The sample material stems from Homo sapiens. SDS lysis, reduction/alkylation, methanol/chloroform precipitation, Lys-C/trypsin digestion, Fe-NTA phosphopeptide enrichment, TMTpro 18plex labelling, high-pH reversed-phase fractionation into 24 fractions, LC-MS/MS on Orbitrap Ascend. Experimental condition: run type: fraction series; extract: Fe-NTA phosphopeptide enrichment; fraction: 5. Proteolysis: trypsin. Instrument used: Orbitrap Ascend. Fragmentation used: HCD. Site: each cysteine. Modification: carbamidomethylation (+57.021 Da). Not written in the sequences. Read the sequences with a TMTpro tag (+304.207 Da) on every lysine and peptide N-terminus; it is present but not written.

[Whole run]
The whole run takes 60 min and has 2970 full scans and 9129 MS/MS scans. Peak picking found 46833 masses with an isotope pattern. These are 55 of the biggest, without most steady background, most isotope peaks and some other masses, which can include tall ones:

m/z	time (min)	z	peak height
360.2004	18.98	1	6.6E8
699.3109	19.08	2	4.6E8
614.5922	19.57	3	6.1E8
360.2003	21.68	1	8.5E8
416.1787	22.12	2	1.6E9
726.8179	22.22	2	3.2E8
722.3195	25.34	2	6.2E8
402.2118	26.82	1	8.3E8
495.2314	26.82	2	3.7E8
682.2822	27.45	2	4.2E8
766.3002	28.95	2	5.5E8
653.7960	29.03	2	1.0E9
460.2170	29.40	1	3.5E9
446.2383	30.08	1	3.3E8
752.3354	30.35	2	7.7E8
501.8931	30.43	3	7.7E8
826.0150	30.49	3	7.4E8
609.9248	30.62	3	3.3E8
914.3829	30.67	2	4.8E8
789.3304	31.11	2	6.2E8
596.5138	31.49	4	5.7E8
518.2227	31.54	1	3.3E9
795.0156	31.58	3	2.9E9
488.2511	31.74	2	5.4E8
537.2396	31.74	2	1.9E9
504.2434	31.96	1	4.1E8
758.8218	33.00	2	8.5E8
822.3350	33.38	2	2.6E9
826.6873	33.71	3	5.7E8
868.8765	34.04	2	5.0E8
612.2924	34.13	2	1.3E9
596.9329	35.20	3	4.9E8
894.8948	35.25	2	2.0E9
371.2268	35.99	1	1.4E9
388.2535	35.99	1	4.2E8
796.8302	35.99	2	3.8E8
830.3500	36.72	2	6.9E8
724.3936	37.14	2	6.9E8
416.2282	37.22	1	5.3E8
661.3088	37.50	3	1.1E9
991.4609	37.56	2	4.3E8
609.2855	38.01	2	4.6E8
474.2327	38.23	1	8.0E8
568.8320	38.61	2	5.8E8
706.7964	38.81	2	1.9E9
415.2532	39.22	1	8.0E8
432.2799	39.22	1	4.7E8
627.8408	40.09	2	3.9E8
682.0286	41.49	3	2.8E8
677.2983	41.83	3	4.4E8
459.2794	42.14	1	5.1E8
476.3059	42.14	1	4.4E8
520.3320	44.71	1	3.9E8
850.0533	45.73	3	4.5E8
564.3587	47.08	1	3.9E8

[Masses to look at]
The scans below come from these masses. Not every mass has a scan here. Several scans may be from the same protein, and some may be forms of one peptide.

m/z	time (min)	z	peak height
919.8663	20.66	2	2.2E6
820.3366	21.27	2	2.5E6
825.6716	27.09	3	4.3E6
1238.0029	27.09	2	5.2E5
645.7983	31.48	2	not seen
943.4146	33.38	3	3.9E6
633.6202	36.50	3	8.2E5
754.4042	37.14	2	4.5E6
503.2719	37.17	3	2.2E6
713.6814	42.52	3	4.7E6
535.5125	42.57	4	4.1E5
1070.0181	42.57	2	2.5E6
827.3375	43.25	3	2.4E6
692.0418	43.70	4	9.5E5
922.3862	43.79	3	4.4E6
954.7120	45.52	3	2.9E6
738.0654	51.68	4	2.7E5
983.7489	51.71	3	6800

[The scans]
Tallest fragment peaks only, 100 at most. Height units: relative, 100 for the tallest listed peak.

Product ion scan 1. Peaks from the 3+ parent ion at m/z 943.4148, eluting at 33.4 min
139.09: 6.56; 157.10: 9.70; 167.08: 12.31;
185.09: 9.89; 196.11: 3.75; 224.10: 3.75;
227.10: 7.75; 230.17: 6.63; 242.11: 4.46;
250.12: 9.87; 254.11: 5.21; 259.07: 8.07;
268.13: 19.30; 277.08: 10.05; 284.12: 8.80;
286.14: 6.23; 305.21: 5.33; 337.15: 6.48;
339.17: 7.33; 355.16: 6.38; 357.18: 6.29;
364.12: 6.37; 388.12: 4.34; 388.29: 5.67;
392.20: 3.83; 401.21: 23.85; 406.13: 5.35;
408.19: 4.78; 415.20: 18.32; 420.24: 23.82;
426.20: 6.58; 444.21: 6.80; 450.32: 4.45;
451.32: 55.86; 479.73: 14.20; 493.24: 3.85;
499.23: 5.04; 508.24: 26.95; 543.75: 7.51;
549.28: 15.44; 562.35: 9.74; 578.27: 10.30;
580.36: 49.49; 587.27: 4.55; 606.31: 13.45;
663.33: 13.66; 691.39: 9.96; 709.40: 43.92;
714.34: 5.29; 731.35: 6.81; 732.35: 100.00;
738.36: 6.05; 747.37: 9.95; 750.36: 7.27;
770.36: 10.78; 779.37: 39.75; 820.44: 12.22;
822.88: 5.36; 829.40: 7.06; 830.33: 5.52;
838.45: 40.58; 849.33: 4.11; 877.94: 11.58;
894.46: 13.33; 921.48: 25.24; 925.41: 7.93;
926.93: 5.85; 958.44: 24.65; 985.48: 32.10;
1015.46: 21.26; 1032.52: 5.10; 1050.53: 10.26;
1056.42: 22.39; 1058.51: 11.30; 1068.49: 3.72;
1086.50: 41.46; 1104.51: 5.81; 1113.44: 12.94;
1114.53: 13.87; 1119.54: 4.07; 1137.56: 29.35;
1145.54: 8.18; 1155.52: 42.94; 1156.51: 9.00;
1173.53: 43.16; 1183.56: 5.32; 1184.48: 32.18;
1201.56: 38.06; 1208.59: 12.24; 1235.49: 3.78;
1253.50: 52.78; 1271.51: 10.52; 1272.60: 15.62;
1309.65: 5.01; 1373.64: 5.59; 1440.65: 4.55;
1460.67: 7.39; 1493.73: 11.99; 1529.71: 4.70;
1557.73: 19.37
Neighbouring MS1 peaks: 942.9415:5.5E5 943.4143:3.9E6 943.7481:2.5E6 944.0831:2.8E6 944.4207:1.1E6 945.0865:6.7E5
Annotation: y1 +K = 451.32, y2 +E = 580.36, y3 +E = 709.40, y4 +E = 838.45, y5 +M[Oxidation] = 985.48, y5^2 = 493.24, y6 +E = 1114.53, y7 +S = 1201.56, y8 +A = 1272.60, y9 +T = 1373.64, y10 +S = 1460.67, y11 +P = 1557.73, y11^2 = 779.37, y12^2 +S = 822.88, b1 +D = 420.24, b2 +E = 549.28, b3 +G = 606.31, b4 +G = 663.33, b5 +S[Phospho] = 830.33, b7 +PE = 1056.42, b8 +G = 1113.44, b9 +A = 1184.48, b10 +S = 1271.51, y2-18 = 562.35, y3-18 = 691.39, y4-18 = 820.44, y5-64 = 921.48, y6-64 = 1050.53, y7-64 = 1137.56, y7-18 = 1183.56, y8-64 = 1208.59, y9-64 = 1309.65, y11-64 = 1493.73, y11-64^2 = 747.37, y11-18^2 = 770.36, b5-98 = 732.35, b6-98 = 829.40, b7-98 = 958.44, b8-98 = 1015.46, b9-98 = 1086.50, b10-98 = 1173.53, b10-18 = 1253.50, b14-98 = 1529.71, internal SP-28 = 157.10, internal SP-18 = 167.08, internal SP = 185.09, internal PE = 227.10, internal EM[Oxidation]-18 = 259.07, internal PST-18 = 268.13, internal EM[Oxidation] = 277.08, internal PEG = 284.12, internal PST = 286.14, internal PEGA = 355.16, internal PSTA = 357.18, internal SEM[Oxidation] = 364.12, internal EM[Oxidation]E-18 = 388.12, internal EM[Oxidation]E = 406.13, internal PSTAS = 444.21, tag ion = 305.21
Assignment: DEGGS[Phospho]PEGASPSTASEM[Oxidation]EEEK
Assignment confidence: very strong, 99%
Could also be: -

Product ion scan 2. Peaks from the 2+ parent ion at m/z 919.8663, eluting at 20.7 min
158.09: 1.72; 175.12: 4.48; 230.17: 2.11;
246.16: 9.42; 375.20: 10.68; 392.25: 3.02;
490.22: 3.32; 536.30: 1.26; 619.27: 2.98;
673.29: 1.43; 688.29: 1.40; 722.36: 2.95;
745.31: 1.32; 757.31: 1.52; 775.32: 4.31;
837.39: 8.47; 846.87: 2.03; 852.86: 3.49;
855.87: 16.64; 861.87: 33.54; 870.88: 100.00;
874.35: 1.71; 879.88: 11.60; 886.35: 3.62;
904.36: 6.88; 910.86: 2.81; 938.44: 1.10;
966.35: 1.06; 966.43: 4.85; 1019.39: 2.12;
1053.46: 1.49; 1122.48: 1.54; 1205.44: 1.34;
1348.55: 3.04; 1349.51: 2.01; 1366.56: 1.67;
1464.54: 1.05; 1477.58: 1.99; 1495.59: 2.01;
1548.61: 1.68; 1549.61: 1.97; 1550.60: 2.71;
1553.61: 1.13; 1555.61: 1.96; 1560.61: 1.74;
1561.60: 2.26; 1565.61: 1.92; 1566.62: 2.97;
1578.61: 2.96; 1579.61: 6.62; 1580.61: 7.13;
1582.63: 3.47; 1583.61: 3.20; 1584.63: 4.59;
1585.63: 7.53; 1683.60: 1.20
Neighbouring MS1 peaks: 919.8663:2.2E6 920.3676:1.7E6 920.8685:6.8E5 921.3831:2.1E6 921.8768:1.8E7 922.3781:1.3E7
Annotation: y1 +R = 175.12, y2 +A = 246.16, y3 +E = 375.20, y4 +D = 490.22, y5 +E = 619.27, b1 +S = 392.25, b3 +GS = 536.30, b5 +GE = 722.36, b6 +D = 837.39, b7 +E = 966.43, b8 +S = 1053.46, b10 +S[Phospho]E = 1349.51, b11 +D = 1464.54, y1-17 = 158.09, y6-98 = 688.29, y7-98 = 775.32, y8-98 = 904.36, y9-98 = 1019.39, y11-98 = 1205.44, b9-98 = 1122.48, b11-98 = 1366.56, b12-98 = 1495.59, b13-98 = 1566.62, a7 = 938.44, prec-98^2 = 870.88, prec-18^2 = 910.86
Assignment: SGSGEDESS[Phospho]EDEAR
Assignment confidence: very strong, 98%
Could also be: -

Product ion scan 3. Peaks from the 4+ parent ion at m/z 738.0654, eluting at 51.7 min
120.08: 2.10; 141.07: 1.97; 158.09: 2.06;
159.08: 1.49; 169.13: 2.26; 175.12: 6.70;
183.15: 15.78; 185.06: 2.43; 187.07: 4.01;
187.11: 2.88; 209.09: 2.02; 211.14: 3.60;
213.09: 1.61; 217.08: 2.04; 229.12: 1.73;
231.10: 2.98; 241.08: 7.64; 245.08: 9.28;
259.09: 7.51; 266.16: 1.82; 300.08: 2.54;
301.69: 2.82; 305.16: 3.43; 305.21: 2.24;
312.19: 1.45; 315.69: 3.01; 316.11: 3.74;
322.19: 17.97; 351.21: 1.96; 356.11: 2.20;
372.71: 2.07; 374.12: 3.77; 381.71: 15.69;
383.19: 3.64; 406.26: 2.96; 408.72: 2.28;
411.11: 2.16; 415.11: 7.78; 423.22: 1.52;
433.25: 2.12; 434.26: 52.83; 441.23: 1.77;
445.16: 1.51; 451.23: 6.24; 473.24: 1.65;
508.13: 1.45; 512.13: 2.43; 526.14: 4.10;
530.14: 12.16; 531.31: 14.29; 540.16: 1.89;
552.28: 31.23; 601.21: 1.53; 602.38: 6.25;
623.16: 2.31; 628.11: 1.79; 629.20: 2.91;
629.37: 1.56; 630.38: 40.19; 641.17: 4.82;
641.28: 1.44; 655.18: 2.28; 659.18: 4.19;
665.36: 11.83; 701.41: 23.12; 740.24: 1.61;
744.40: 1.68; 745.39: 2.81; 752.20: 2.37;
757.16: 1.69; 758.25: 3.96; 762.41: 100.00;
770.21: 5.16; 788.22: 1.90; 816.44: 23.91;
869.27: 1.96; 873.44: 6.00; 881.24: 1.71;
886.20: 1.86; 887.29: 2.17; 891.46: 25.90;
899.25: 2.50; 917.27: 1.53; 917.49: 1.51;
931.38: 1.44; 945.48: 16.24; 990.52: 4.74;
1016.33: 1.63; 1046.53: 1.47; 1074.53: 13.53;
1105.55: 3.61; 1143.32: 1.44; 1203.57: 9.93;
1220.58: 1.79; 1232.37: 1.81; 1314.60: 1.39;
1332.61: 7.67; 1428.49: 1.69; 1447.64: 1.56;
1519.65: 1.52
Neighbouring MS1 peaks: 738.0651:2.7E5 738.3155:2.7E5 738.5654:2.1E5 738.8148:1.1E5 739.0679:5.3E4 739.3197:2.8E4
Annotation: y1 +R = 175.12, y2 +F = 322.19, y3 +E = 451.23, y4 +T = 552.28, y5 +I = 665.36, y6 +P = 762.41, y6^2 = 381.71, y7 +E = 891.46, y8 +V = 990.52, y9 +D = 1105.55, y10 +D = 1220.58, b1 +E = 434.26, b2 +P = 531.31, b3 +V = 630.38, b4 +A = 701.41, b5 +D = 816.44, b6 +E = 945.48, b7 +E = 1074.53, b8 +E = 1203.57, b9 +E = 1332.61, b10 +D = 1447.64, y1-17 = 158.09, y2-17 = 305.16, y6-18 = 744.40, y6-17 = 745.39, y6-18^2 = 372.71, y7-18 = 873.44, y13-98 = 1519.65, b9-18 = 1314.60, a1 = 406.26, a3 = 602.38, a6 = 917.49, a7 = 1046.53, internal AD-28 = 159.08, internal PI-28 = 183.15, internal AD = 187.07, internal PI = 211.14, internal TE-18 = 213.09, internal DE-28 = 217.08, internal VE = 229.12, internal TE = 231.10, internal EE-18 = 241.08, internal DE = 245.08, internal EE = 259.09, internal PIT = 312.19, internal ADE = 316.11, internal DEE-18 = 356.11, internal DEE = 374.12, internal PVAD = 383.19, internal EPIT = 441.23, internal ADEE = 445.16, internal PVADEE = 641.28, Imm-F = 120.08, tag ion = 305.21
Assignment: EPVADEEEEDS[Phospho]DDDVEPITEFR
Assignment confidence: very strong, 99%
Could also be: -

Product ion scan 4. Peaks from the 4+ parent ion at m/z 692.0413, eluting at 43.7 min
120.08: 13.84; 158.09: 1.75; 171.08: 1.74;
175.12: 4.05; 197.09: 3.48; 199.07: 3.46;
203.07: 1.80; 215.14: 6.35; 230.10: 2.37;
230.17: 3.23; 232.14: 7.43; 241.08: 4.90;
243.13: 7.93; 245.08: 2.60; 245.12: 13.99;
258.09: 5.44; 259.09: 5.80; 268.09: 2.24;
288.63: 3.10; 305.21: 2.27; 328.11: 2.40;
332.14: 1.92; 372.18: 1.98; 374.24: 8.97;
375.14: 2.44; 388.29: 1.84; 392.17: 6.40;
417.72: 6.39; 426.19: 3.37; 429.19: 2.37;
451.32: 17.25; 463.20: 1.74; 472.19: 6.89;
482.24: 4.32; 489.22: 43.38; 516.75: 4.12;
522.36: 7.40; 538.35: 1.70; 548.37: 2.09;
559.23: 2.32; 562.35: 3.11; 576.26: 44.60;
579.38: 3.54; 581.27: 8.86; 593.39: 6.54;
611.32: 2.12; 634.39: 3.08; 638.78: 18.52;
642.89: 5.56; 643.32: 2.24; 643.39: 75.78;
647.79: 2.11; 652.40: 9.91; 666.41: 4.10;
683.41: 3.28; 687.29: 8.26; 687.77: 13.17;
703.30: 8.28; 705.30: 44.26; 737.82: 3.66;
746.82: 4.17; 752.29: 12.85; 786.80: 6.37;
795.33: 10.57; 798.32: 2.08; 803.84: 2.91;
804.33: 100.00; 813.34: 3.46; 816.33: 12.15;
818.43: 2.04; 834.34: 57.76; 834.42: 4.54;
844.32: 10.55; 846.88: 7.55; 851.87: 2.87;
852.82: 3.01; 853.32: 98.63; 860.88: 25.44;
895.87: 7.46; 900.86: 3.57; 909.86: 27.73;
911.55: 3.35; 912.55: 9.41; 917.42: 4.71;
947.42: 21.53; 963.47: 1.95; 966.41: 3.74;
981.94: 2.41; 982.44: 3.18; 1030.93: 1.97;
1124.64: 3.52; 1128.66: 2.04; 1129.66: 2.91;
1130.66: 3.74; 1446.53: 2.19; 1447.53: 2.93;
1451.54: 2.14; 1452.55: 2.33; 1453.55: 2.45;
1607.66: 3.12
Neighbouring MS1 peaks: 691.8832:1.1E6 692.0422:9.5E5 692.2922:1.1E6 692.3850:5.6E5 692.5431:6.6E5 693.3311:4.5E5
Annotation: y1 +R = 175.12, y2 +G = 232.14, y3 +C = 392.17, y4 +P = 489.22, y4^2 = 245.12, y5 +S = 576.26, y5^2 = 288.63, y6 +E = 705.30, y7 +E = 834.34, y8 +L = 947.42, b4 = 834.42, b4^2 = 417.72, b5 +E = 963.47, b5^2 = 482.24, b8^2 +S[Phospho]ED = 687.77, b9^2 +E = 752.29, b11^2 +SD = 853.32, b12^2 +I = 909.86, b13^2 +L = 966.41, b14^2 +E = 1030.93, y1-17 = 158.09, y3-17 = 375.14, y4-17 = 472.19, y5-17 = 559.23, y6-18 = 687.29, y7-18 = 816.33, b6-98^2 = 516.75, b7-98^2 = 581.27, b8-98^2 = 638.78, b9-98^2 = 703.30, b10-98^2 = 746.82, b10-18^2 = 786.80, b11-98 = 1607.66, b11-98^2 = 804.33, b11-18^2 = 844.32, b12-98^2 = 860.88, b12-18^2 = 900.86, b13-98^2 = 917.42, b14-98^2 = 981.94, internal SD = 203.07, internal LE-28 = 215.14, internal PC-28 = 230.10, internal EE-18 = 241.08, internal LE = 243.13, internal ED = 245.08, internal PC = 258.09, internal EE = 259.09, internal LEE = 372.18, tag ion = 305.21, b14-98^2 isotope = 982.44
Assignment: EREDES[Phospho]EDESDILEESPCGR
Assignment confidence: very strong, 99%
Could also be: -

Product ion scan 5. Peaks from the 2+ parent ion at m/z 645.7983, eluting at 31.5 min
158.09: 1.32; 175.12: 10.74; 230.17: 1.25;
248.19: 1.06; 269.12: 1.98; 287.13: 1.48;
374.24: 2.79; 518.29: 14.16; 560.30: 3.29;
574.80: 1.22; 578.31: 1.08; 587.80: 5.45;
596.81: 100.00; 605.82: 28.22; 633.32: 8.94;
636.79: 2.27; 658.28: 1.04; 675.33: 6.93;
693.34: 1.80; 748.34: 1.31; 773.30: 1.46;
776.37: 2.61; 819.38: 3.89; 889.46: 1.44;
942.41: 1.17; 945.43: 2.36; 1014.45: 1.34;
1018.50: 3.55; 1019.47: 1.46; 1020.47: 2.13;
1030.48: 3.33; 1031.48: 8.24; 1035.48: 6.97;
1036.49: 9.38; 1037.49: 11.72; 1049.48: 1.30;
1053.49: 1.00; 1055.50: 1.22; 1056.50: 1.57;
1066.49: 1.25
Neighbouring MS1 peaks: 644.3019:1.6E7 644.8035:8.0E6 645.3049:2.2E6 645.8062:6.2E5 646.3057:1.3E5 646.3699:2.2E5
Annotation: y1 +R = 175.12, y5 = 633.32, y6 +D = 748.34, b3 +AS[Phospho]D = 658.28, y1-17 = 158.09, y2-17 = 287.13, b3-98 = 560.30, b5-98 = 776.37, b6-98 = 889.46, b7-98 = 1018.50, prec-98^2 = 596.81, prec-18^2 = 636.79
Assignment: AS[Phospho]DSELER
Assignment confidence: strong, 85%
Could also be: S[Phospho]ADSELER [very weak, 10%]
These differ by one swap of neighbours.

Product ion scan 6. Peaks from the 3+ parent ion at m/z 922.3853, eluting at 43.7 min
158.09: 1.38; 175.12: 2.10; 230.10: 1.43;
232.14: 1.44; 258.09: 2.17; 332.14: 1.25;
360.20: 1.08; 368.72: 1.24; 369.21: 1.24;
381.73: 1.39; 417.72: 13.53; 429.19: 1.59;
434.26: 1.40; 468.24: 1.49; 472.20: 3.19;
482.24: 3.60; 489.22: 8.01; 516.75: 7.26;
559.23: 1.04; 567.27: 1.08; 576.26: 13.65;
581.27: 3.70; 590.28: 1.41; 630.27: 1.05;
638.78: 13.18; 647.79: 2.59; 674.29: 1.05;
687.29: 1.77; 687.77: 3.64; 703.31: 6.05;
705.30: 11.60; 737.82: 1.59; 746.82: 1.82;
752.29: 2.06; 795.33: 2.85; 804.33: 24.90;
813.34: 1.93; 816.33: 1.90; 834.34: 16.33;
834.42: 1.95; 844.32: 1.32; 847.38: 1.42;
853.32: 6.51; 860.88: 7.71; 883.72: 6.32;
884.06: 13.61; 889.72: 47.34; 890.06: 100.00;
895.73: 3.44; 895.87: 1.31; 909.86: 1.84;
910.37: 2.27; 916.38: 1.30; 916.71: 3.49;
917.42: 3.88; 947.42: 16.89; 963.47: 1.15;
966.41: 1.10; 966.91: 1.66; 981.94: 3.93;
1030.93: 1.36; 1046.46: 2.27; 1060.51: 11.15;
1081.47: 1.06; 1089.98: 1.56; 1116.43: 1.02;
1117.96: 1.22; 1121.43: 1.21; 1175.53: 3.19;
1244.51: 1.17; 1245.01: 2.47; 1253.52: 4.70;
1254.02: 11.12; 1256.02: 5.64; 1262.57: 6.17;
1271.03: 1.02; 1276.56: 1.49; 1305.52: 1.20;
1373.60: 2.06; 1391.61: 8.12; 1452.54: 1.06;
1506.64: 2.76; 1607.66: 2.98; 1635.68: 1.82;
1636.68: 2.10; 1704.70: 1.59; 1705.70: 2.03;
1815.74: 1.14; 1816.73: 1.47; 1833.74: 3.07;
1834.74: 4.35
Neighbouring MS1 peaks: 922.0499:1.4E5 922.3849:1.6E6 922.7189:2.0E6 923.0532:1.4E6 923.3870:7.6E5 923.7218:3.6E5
Same neutral mass as scan 4, at another charge and at about the same time. Shared peaks include scan 4's b14^2, y1, y2, y4, y5, y6, y7 and y8.
Annotation: y1 +R = 175.12, y2 +G = 232.14, y4 +PC = 489.22, y5 +S = 576.26, y6 +E = 705.30, y7 +E = 834.34, y8 +L = 947.42, y9 +I = 1060.51, y10 +D = 1175.53, y11 +S = 1262.57, y12 +E = 1391.61, y13 +D = 1506.64, y14 +E = 1635.68, b1 +E = 434.26, b3^2 +RE = 360.20, b4 +D = 834.42, b4^2 = 417.72, b5 +E = 963.47, b5^2 = 482.24, b8^2 +S[Phospho]ED = 687.77, b9^2 +E = 752.29, b11^2 +SD = 853.32, b12^2 +I = 909.86, b13^2 +L = 966.41, b14^2 +E = 1030.93, y1-17 = 158.09, y4-17 = 472.20, y5-17 = 559.23, y6-18 = 687.29, y7-18 = 816.33, y12-18 = 1373.60, y15-98 = 1704.70, y16-98 = 1833.74, b6-98^2 = 516.75, b7-98^2 = 581.27, b8-98 = 1276.56, b8-98^2 = 638.78, b9-98^2 = 703.31, b10-98^2 = 746.82, b11-98 = 1607.66, b11-98^2 = 804.33, b11-18^2 = 844.32, b12-98^2 = 860.88, b13-98^2 = 917.42, b14-98^2 = 981.94, b15-98^2 = 1046.46, b16-98^2 = 1089.98, prec-98^3 = 889.72, prec-18^3 = 916.38, prec-17^3 = 916.71, internal PC-28 = 230.10, internal PC = 258.09, prec-98^3 isotope = 890.06, b12^2 isotope = 910.37, b13^2 isotope = 966.91, y14 isotope = 1636.68, y15-98 isotope = 1705.70, y16-98 isotope = 1834.74
Assignment: EREDES[Phospho]EDESDILEESPCGR
Assignment confidence: very strong, 99%
Could also be: -

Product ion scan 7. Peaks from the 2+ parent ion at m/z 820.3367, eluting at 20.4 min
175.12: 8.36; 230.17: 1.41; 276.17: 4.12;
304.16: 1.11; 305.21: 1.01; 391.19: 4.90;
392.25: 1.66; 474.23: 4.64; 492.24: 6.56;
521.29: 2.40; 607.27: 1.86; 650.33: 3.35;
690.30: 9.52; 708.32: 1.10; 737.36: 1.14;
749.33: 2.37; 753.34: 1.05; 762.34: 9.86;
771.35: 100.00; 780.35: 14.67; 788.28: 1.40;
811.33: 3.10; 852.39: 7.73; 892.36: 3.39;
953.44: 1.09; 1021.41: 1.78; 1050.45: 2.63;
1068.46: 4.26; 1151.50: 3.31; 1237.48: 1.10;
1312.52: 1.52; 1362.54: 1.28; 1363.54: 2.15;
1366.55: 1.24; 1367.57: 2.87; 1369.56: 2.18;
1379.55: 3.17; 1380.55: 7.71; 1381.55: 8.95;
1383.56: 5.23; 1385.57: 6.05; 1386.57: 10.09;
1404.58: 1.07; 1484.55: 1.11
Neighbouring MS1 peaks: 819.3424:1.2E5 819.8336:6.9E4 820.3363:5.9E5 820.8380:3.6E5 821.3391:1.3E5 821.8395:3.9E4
Annotation: y1 +R = 175.12, y2 +E = 304.16, y3 +S = 391.19, y6 +TDT[Phospho] = 788.28, b1 +S = 392.25, b2 +E = 521.29, b3 +E = 650.33, b4 +S = 737.36, b5 +D = 852.39, b6 +T = 953.44, b7 +D = 1068.46, y4-98 = 474.23, y6-98 = 690.30, y8-98 = 892.36, y9-98 = 1021.41, b7-18 = 1050.45, b8-98 = 1151.50, b10-98 = 1367.57, prec-98^2 = 771.35, prec-18^2 = 811.33, tag ion = 305.21
Assignment: SEESDTDT[Phospho]SER
Assignment confidence: moderate, 65%
Could also be: SEESDT[Phospho]DTSER [very weak, 30%]
Positional isomers that this scan does not fully resolve.

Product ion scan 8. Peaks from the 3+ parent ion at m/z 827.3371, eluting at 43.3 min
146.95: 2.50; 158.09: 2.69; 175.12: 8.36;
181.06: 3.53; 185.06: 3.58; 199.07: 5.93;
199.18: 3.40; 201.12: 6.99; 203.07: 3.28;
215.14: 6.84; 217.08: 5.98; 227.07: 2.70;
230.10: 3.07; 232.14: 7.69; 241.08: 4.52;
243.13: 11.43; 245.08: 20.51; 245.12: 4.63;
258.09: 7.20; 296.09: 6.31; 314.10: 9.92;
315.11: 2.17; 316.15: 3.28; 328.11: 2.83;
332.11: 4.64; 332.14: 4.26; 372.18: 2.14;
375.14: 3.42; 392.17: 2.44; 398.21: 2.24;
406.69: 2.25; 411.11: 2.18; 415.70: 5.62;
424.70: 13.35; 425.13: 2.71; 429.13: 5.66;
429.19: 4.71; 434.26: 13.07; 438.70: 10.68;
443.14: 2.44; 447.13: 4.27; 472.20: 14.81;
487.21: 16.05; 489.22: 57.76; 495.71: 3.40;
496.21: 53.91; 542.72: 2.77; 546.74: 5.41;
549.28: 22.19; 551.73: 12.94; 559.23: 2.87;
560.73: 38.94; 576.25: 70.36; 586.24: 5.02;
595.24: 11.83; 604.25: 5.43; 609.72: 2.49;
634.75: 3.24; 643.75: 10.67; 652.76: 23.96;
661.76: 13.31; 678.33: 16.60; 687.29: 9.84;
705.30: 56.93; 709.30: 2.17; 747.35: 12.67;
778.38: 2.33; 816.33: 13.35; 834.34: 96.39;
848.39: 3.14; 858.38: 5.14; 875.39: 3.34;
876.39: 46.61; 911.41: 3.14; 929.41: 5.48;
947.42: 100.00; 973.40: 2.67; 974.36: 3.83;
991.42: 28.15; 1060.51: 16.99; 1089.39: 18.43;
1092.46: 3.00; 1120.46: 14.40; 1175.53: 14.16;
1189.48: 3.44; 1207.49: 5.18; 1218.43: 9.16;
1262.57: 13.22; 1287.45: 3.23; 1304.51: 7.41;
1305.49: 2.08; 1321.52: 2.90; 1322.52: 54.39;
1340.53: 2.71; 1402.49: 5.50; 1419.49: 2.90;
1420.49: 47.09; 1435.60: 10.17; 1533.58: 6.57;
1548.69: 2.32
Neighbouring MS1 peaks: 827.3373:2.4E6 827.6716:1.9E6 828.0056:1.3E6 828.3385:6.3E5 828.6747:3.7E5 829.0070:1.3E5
Against scan 6, the neutral mass is about 285.14 Da lighter. Shared peaks include scan 6's y4, y5, y6, y7, y8, y9, y10 and y11. Shifted by that mass: scan 6's b4 to 549.28 (b2 here), b5 to 678.33 (b3 here).
Annotation: y1 +R = 175.12, y2 +G = 232.14, y3 +C = 392.17, y4 +P = 489.22, y4^2 = 245.12, y5 +S = 576.25, y6 +E = 705.30, y7 +E = 834.34, y8 +L = 947.42, y9 +I = 1060.51, y10 +D = 1175.53, y11 +S = 1262.57, b1 +E = 434.26, b2 +D = 549.28, b3 +E = 678.33, b5 +S[Phospho]E = 974.36, b6 +D = 1089.39, b7 +E = 1218.43, b9 +SD = 1420.49, b10 +I = 1533.58, y1-17 = 158.09, y3-17 = 375.14, y4-17 = 472.20, y5-17 = 559.23, y6-18 = 687.29, y7-18 = 816.33, y8-18 = 929.41, b4-98 = 747.35, b5-98 = 876.39, b6-98 = 991.42, b7-98 = 1120.46, b8-98 = 1207.49, b8-18 = 1287.45, b9-98 = 1322.52, b9-18 = 1402.49, b10-98 = 1435.60, b11-98 = 1548.69, internal SD-18 = 185.06, internal ES-18 = 199.07, internal SD = 203.07, internal LE-28 = 215.14, internal ES = 217.08, internal DE-18 = 227.07, internal PC-28 = 230.10, internal LE = 243.13, internal DE = 245.08, internal PC = 258.09, internal DES-18 = 314.10, internal PCG = 315.11, internal SDI = 316.15, internal DES = 332.11, internal LEE = 372.18, internal DESD = 447.13
Assignment: EDES[Phospho]EDESDILEESPCGR
Assignment confidence: very strong, 99%
Could also be: -

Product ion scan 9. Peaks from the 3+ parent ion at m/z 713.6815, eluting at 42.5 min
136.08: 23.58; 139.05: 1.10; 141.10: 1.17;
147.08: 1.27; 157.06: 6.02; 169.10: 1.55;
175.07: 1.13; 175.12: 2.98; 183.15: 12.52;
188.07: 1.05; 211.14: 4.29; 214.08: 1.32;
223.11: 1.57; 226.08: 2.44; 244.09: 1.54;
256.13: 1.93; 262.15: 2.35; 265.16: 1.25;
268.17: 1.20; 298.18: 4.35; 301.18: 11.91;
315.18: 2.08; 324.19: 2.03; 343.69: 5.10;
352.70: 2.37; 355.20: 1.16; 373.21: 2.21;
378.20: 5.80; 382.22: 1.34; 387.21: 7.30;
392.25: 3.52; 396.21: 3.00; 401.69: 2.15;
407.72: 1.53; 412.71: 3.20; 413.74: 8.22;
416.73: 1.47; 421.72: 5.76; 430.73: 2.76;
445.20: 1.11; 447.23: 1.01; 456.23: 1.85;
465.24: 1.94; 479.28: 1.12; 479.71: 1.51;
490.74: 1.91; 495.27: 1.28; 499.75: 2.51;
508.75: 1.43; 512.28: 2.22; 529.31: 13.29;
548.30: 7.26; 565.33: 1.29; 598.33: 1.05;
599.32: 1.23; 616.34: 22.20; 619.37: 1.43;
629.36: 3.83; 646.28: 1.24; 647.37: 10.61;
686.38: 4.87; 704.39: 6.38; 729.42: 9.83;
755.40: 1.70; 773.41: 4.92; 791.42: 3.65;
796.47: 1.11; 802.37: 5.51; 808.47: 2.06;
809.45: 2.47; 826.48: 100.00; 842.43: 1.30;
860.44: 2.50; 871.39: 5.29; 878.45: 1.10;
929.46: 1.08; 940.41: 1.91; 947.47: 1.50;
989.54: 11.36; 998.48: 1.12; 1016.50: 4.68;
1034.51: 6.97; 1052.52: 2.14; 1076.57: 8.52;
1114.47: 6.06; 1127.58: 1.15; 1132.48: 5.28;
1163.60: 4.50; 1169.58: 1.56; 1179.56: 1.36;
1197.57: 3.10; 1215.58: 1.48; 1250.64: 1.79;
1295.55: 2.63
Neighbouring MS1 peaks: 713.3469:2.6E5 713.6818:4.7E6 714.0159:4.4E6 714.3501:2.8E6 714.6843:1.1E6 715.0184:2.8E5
Annotation: y1 +R = 175.12, y2 +S = 262.15, y5 +PAV = 529.31, y5^2 = 265.16, y6 +S = 616.34, y7 +I = 729.42, y8 +P = 826.48, y8^2 = 413.74, y9 +Y = 989.54, y9^2 = 495.27, y10 +S = 1076.57, y11 +S = 1163.60, y12 +S = 1250.64, b1 +S = 392.25, b2 +S = 479.28, b3 +S[Phospho] = 646.28, b5 +VG = 802.37, y5-17 = 512.28, y6-18 = 598.33, y6-17 = 599.32, y8-18 = 808.47, y8-17 = 809.45, b3-98 = 548.30, b4-98 = 647.37, b5-98 = 704.39, b6-98 = 791.42, b6-18 = 871.39, b7-98 = 878.45, b9-98 = 1052.52, b9-18 = 1132.48, b10-98 = 1215.58, b10-18 = 1295.55, internal PA-28 = 141.10, internal SS-28 = 147.08, internal SS-18 = 157.06, internal PA = 169.10, internal SS = 175.07, internal PI-28 = 183.15, internal PI = 211.14, internal SPA = 256.13, internal PAV = 268.17, internal PIS = 298.18, internal SPAV = 355.20, internal PISPAV = 565.33, Imm-Y = 136.08
Assignment: SSS[Phospho]VGSSSSYPISPAVSR
Assignment confidence: strong, 95%
Could also be: -

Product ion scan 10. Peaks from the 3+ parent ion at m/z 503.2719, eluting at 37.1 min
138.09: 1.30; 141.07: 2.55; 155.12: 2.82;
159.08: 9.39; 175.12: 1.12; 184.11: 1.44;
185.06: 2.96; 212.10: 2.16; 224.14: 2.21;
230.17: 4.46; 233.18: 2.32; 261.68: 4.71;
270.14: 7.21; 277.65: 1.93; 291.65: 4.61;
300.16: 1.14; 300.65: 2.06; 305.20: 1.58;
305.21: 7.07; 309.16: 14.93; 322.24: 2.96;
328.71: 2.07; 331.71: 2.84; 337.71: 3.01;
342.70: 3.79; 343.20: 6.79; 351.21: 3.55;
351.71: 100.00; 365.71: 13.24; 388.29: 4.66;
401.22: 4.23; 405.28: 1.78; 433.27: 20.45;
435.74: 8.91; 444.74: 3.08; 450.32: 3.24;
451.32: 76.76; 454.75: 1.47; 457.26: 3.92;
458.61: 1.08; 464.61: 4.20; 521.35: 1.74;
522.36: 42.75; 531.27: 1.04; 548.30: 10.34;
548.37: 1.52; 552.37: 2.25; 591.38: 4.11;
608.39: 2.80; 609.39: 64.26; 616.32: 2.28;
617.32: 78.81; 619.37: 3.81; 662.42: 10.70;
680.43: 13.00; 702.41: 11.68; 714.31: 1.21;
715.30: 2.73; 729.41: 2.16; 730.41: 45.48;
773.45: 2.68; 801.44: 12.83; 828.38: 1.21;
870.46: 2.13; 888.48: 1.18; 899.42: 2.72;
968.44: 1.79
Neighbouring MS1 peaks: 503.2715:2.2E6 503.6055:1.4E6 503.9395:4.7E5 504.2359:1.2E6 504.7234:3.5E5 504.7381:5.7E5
Annotation: y1 +K = 451.32, y2 +A = 522.36, y2^2 = 261.68, y3 +S = 609.39, y3^2 = 305.20, y4 +A = 680.43, b1 +Q = 433.27, b2 +D = 548.30, b3 +S[Phospho] = 715.30, b4 +L = 828.38, b5 +A = 899.42, y3-18 = 591.38, y4-18 = 662.42, y4-18^2 = 331.71, b2-17 = 531.27, b3-98 = 617.32, b4-98 = 730.41, b5-98 = 801.44, b6-98 = 888.48, b6-18 = 968.44, a1 = 405.28, internal AS-18 = 141.07, internal AS = 159.08, internal LASA = 343.20, tag ion = 305.21
Assignment: QDS[Phospho]LASAK
Assignment confidence: very strong, 99%
Could also be: -

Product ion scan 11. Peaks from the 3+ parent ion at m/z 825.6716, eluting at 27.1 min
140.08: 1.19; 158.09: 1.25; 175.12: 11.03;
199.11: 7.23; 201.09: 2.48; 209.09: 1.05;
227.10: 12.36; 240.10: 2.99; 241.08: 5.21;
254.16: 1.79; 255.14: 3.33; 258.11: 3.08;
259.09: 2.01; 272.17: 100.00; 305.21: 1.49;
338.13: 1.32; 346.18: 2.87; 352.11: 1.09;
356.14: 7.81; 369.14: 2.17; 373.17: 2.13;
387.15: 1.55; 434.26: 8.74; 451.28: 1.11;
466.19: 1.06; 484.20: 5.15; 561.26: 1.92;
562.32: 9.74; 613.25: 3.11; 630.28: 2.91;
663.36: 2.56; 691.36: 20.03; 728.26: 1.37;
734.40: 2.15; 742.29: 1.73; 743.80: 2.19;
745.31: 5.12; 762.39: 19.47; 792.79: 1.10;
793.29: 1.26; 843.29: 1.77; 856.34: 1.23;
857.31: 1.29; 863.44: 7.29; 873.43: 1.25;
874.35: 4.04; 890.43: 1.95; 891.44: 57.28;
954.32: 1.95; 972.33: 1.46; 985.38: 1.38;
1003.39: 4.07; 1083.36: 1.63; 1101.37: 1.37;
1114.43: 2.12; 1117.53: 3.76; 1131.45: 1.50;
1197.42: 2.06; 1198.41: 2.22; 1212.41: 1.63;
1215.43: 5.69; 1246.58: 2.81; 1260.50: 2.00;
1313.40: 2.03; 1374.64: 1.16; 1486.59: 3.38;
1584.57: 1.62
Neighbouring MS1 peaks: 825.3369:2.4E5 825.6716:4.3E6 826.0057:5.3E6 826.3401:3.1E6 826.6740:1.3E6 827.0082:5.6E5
Annotation: y1 +R = 175.12, y2 +P = 272.17, y5 +SSD = 561.26, y6 +S[Phospho] = 728.26, y7 +D = 843.29, y8 +E = 972.33, y9 +E = 1101.37, y13 = 1584.57, y13^2 = 792.79, y14^2 +E = 857.31, b1 +E = 434.26, b2 +Q = 562.32, b3 +E = 691.36, b4 +A = 762.39, b5 +E = 891.44, b7 +PE = 1117.53, b8 +E = 1246.58, b9 +Q = 1374.64, y1-17 = 158.09, y2-18 = 254.16, y2-17 = 255.14, y6-98 = 630.28, y7-98 = 745.31, y8-98 = 874.35, y8-18 = 954.32, y9-98 = 1003.39, y9-18 = 1083.36, y10-98 = 1131.45, y10-17 = 1212.41, y11-98 = 1260.50, y13-98 = 1486.59, y13-98^2 = 743.80, b5-18 = 873.43, a3 = 663.36, a4 = 734.40, a5 = 863.44, internal EP-28 = 199.11, internal EA = 201.09, internal EP-18 = 209.09, internal EP = 227.10, internal QE-18 = 240.10, internal EE-18 = 241.08, internal QE = 258.11, internal EE = 259.09, internal EPE-18 = 338.13, internal EPE = 356.14, internal EEQ-18 = 369.14, internal EEQ = 387.15, internal PEEQ = 484.20, internal PEEQE = 613.25, internal PEEQEE = 742.29, tag ion = 305.21, y13^2 isotope = 793.29
Assignment: EQEAEPEEQEEDS[Phospho]SSDPR
Assignment confidence: strong, 90%
Could also be: -

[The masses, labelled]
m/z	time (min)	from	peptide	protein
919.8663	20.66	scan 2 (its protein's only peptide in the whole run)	SGSGEDESS[Phospho]EDEAR	PAF1 (rests on one peptide)
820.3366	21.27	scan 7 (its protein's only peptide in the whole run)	SEESDTDT[Phospho]SER (site uncertain)	OSBPL8 (rests on one peptide)
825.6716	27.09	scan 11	EQEAEPEEQEEDS[Phospho]SSDPR	MFAP1
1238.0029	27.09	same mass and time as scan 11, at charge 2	EQEAEPEEQEEDS[Phospho]SSDPR	MFAP1
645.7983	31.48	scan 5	AS[Phospho]DSELER	PLEC
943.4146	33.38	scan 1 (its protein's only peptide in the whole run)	DEGGS[Phospho]PEGASPSTASEM[Oxidation]EEEK	PNPLA6 (rests on one peptide)
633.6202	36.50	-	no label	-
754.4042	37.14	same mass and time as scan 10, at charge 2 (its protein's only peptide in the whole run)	QDS[Phospho]LASAK	SNX33 (rests on one peptide)
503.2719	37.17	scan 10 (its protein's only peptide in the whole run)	QDS[Phospho]LASAK	SNX33 (rests on one peptide)
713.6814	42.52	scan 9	SSS[Phospho]VGSSSSYPISPAVSR	PLEC
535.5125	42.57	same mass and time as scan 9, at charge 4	SSS[Phospho]VGSSSSYPISPAVSR	PLEC
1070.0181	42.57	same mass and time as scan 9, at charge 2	SSS[Phospho]VGSSSSYPISPAVSR	PLEC
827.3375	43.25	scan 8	EDES[Phospho]EDESDILEESPCGR	NRBP2
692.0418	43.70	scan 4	EREDES[Phospho]EDESDILEESPCGR	NRBP2
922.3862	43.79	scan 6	EREDES[Phospho]EDESDILEESPCGR	NRBP2
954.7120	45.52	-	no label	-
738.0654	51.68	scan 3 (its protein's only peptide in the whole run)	EPVADEEEEDS[Phospho]DDDVEPITEFR	CLNS1A (rests on one peptide)
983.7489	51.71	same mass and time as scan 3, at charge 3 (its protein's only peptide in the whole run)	EPVADEEEEDS[Phospho]DDDVEPITEFR	CLNS1A (rests on one peptide)

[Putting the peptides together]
- Scans 4, 6 and 8: 2 peptides of Nuclear receptor-binding protein 2 (NRBP2, Q9NSY0). These scans cover residues 17-36 of its 501 residues.
- Scans 5 and 9: 2 peptides of Plectin (PLEC, Q15149). These scans cover residues 2038-2045 and 4384-4401 of its 4684 residues.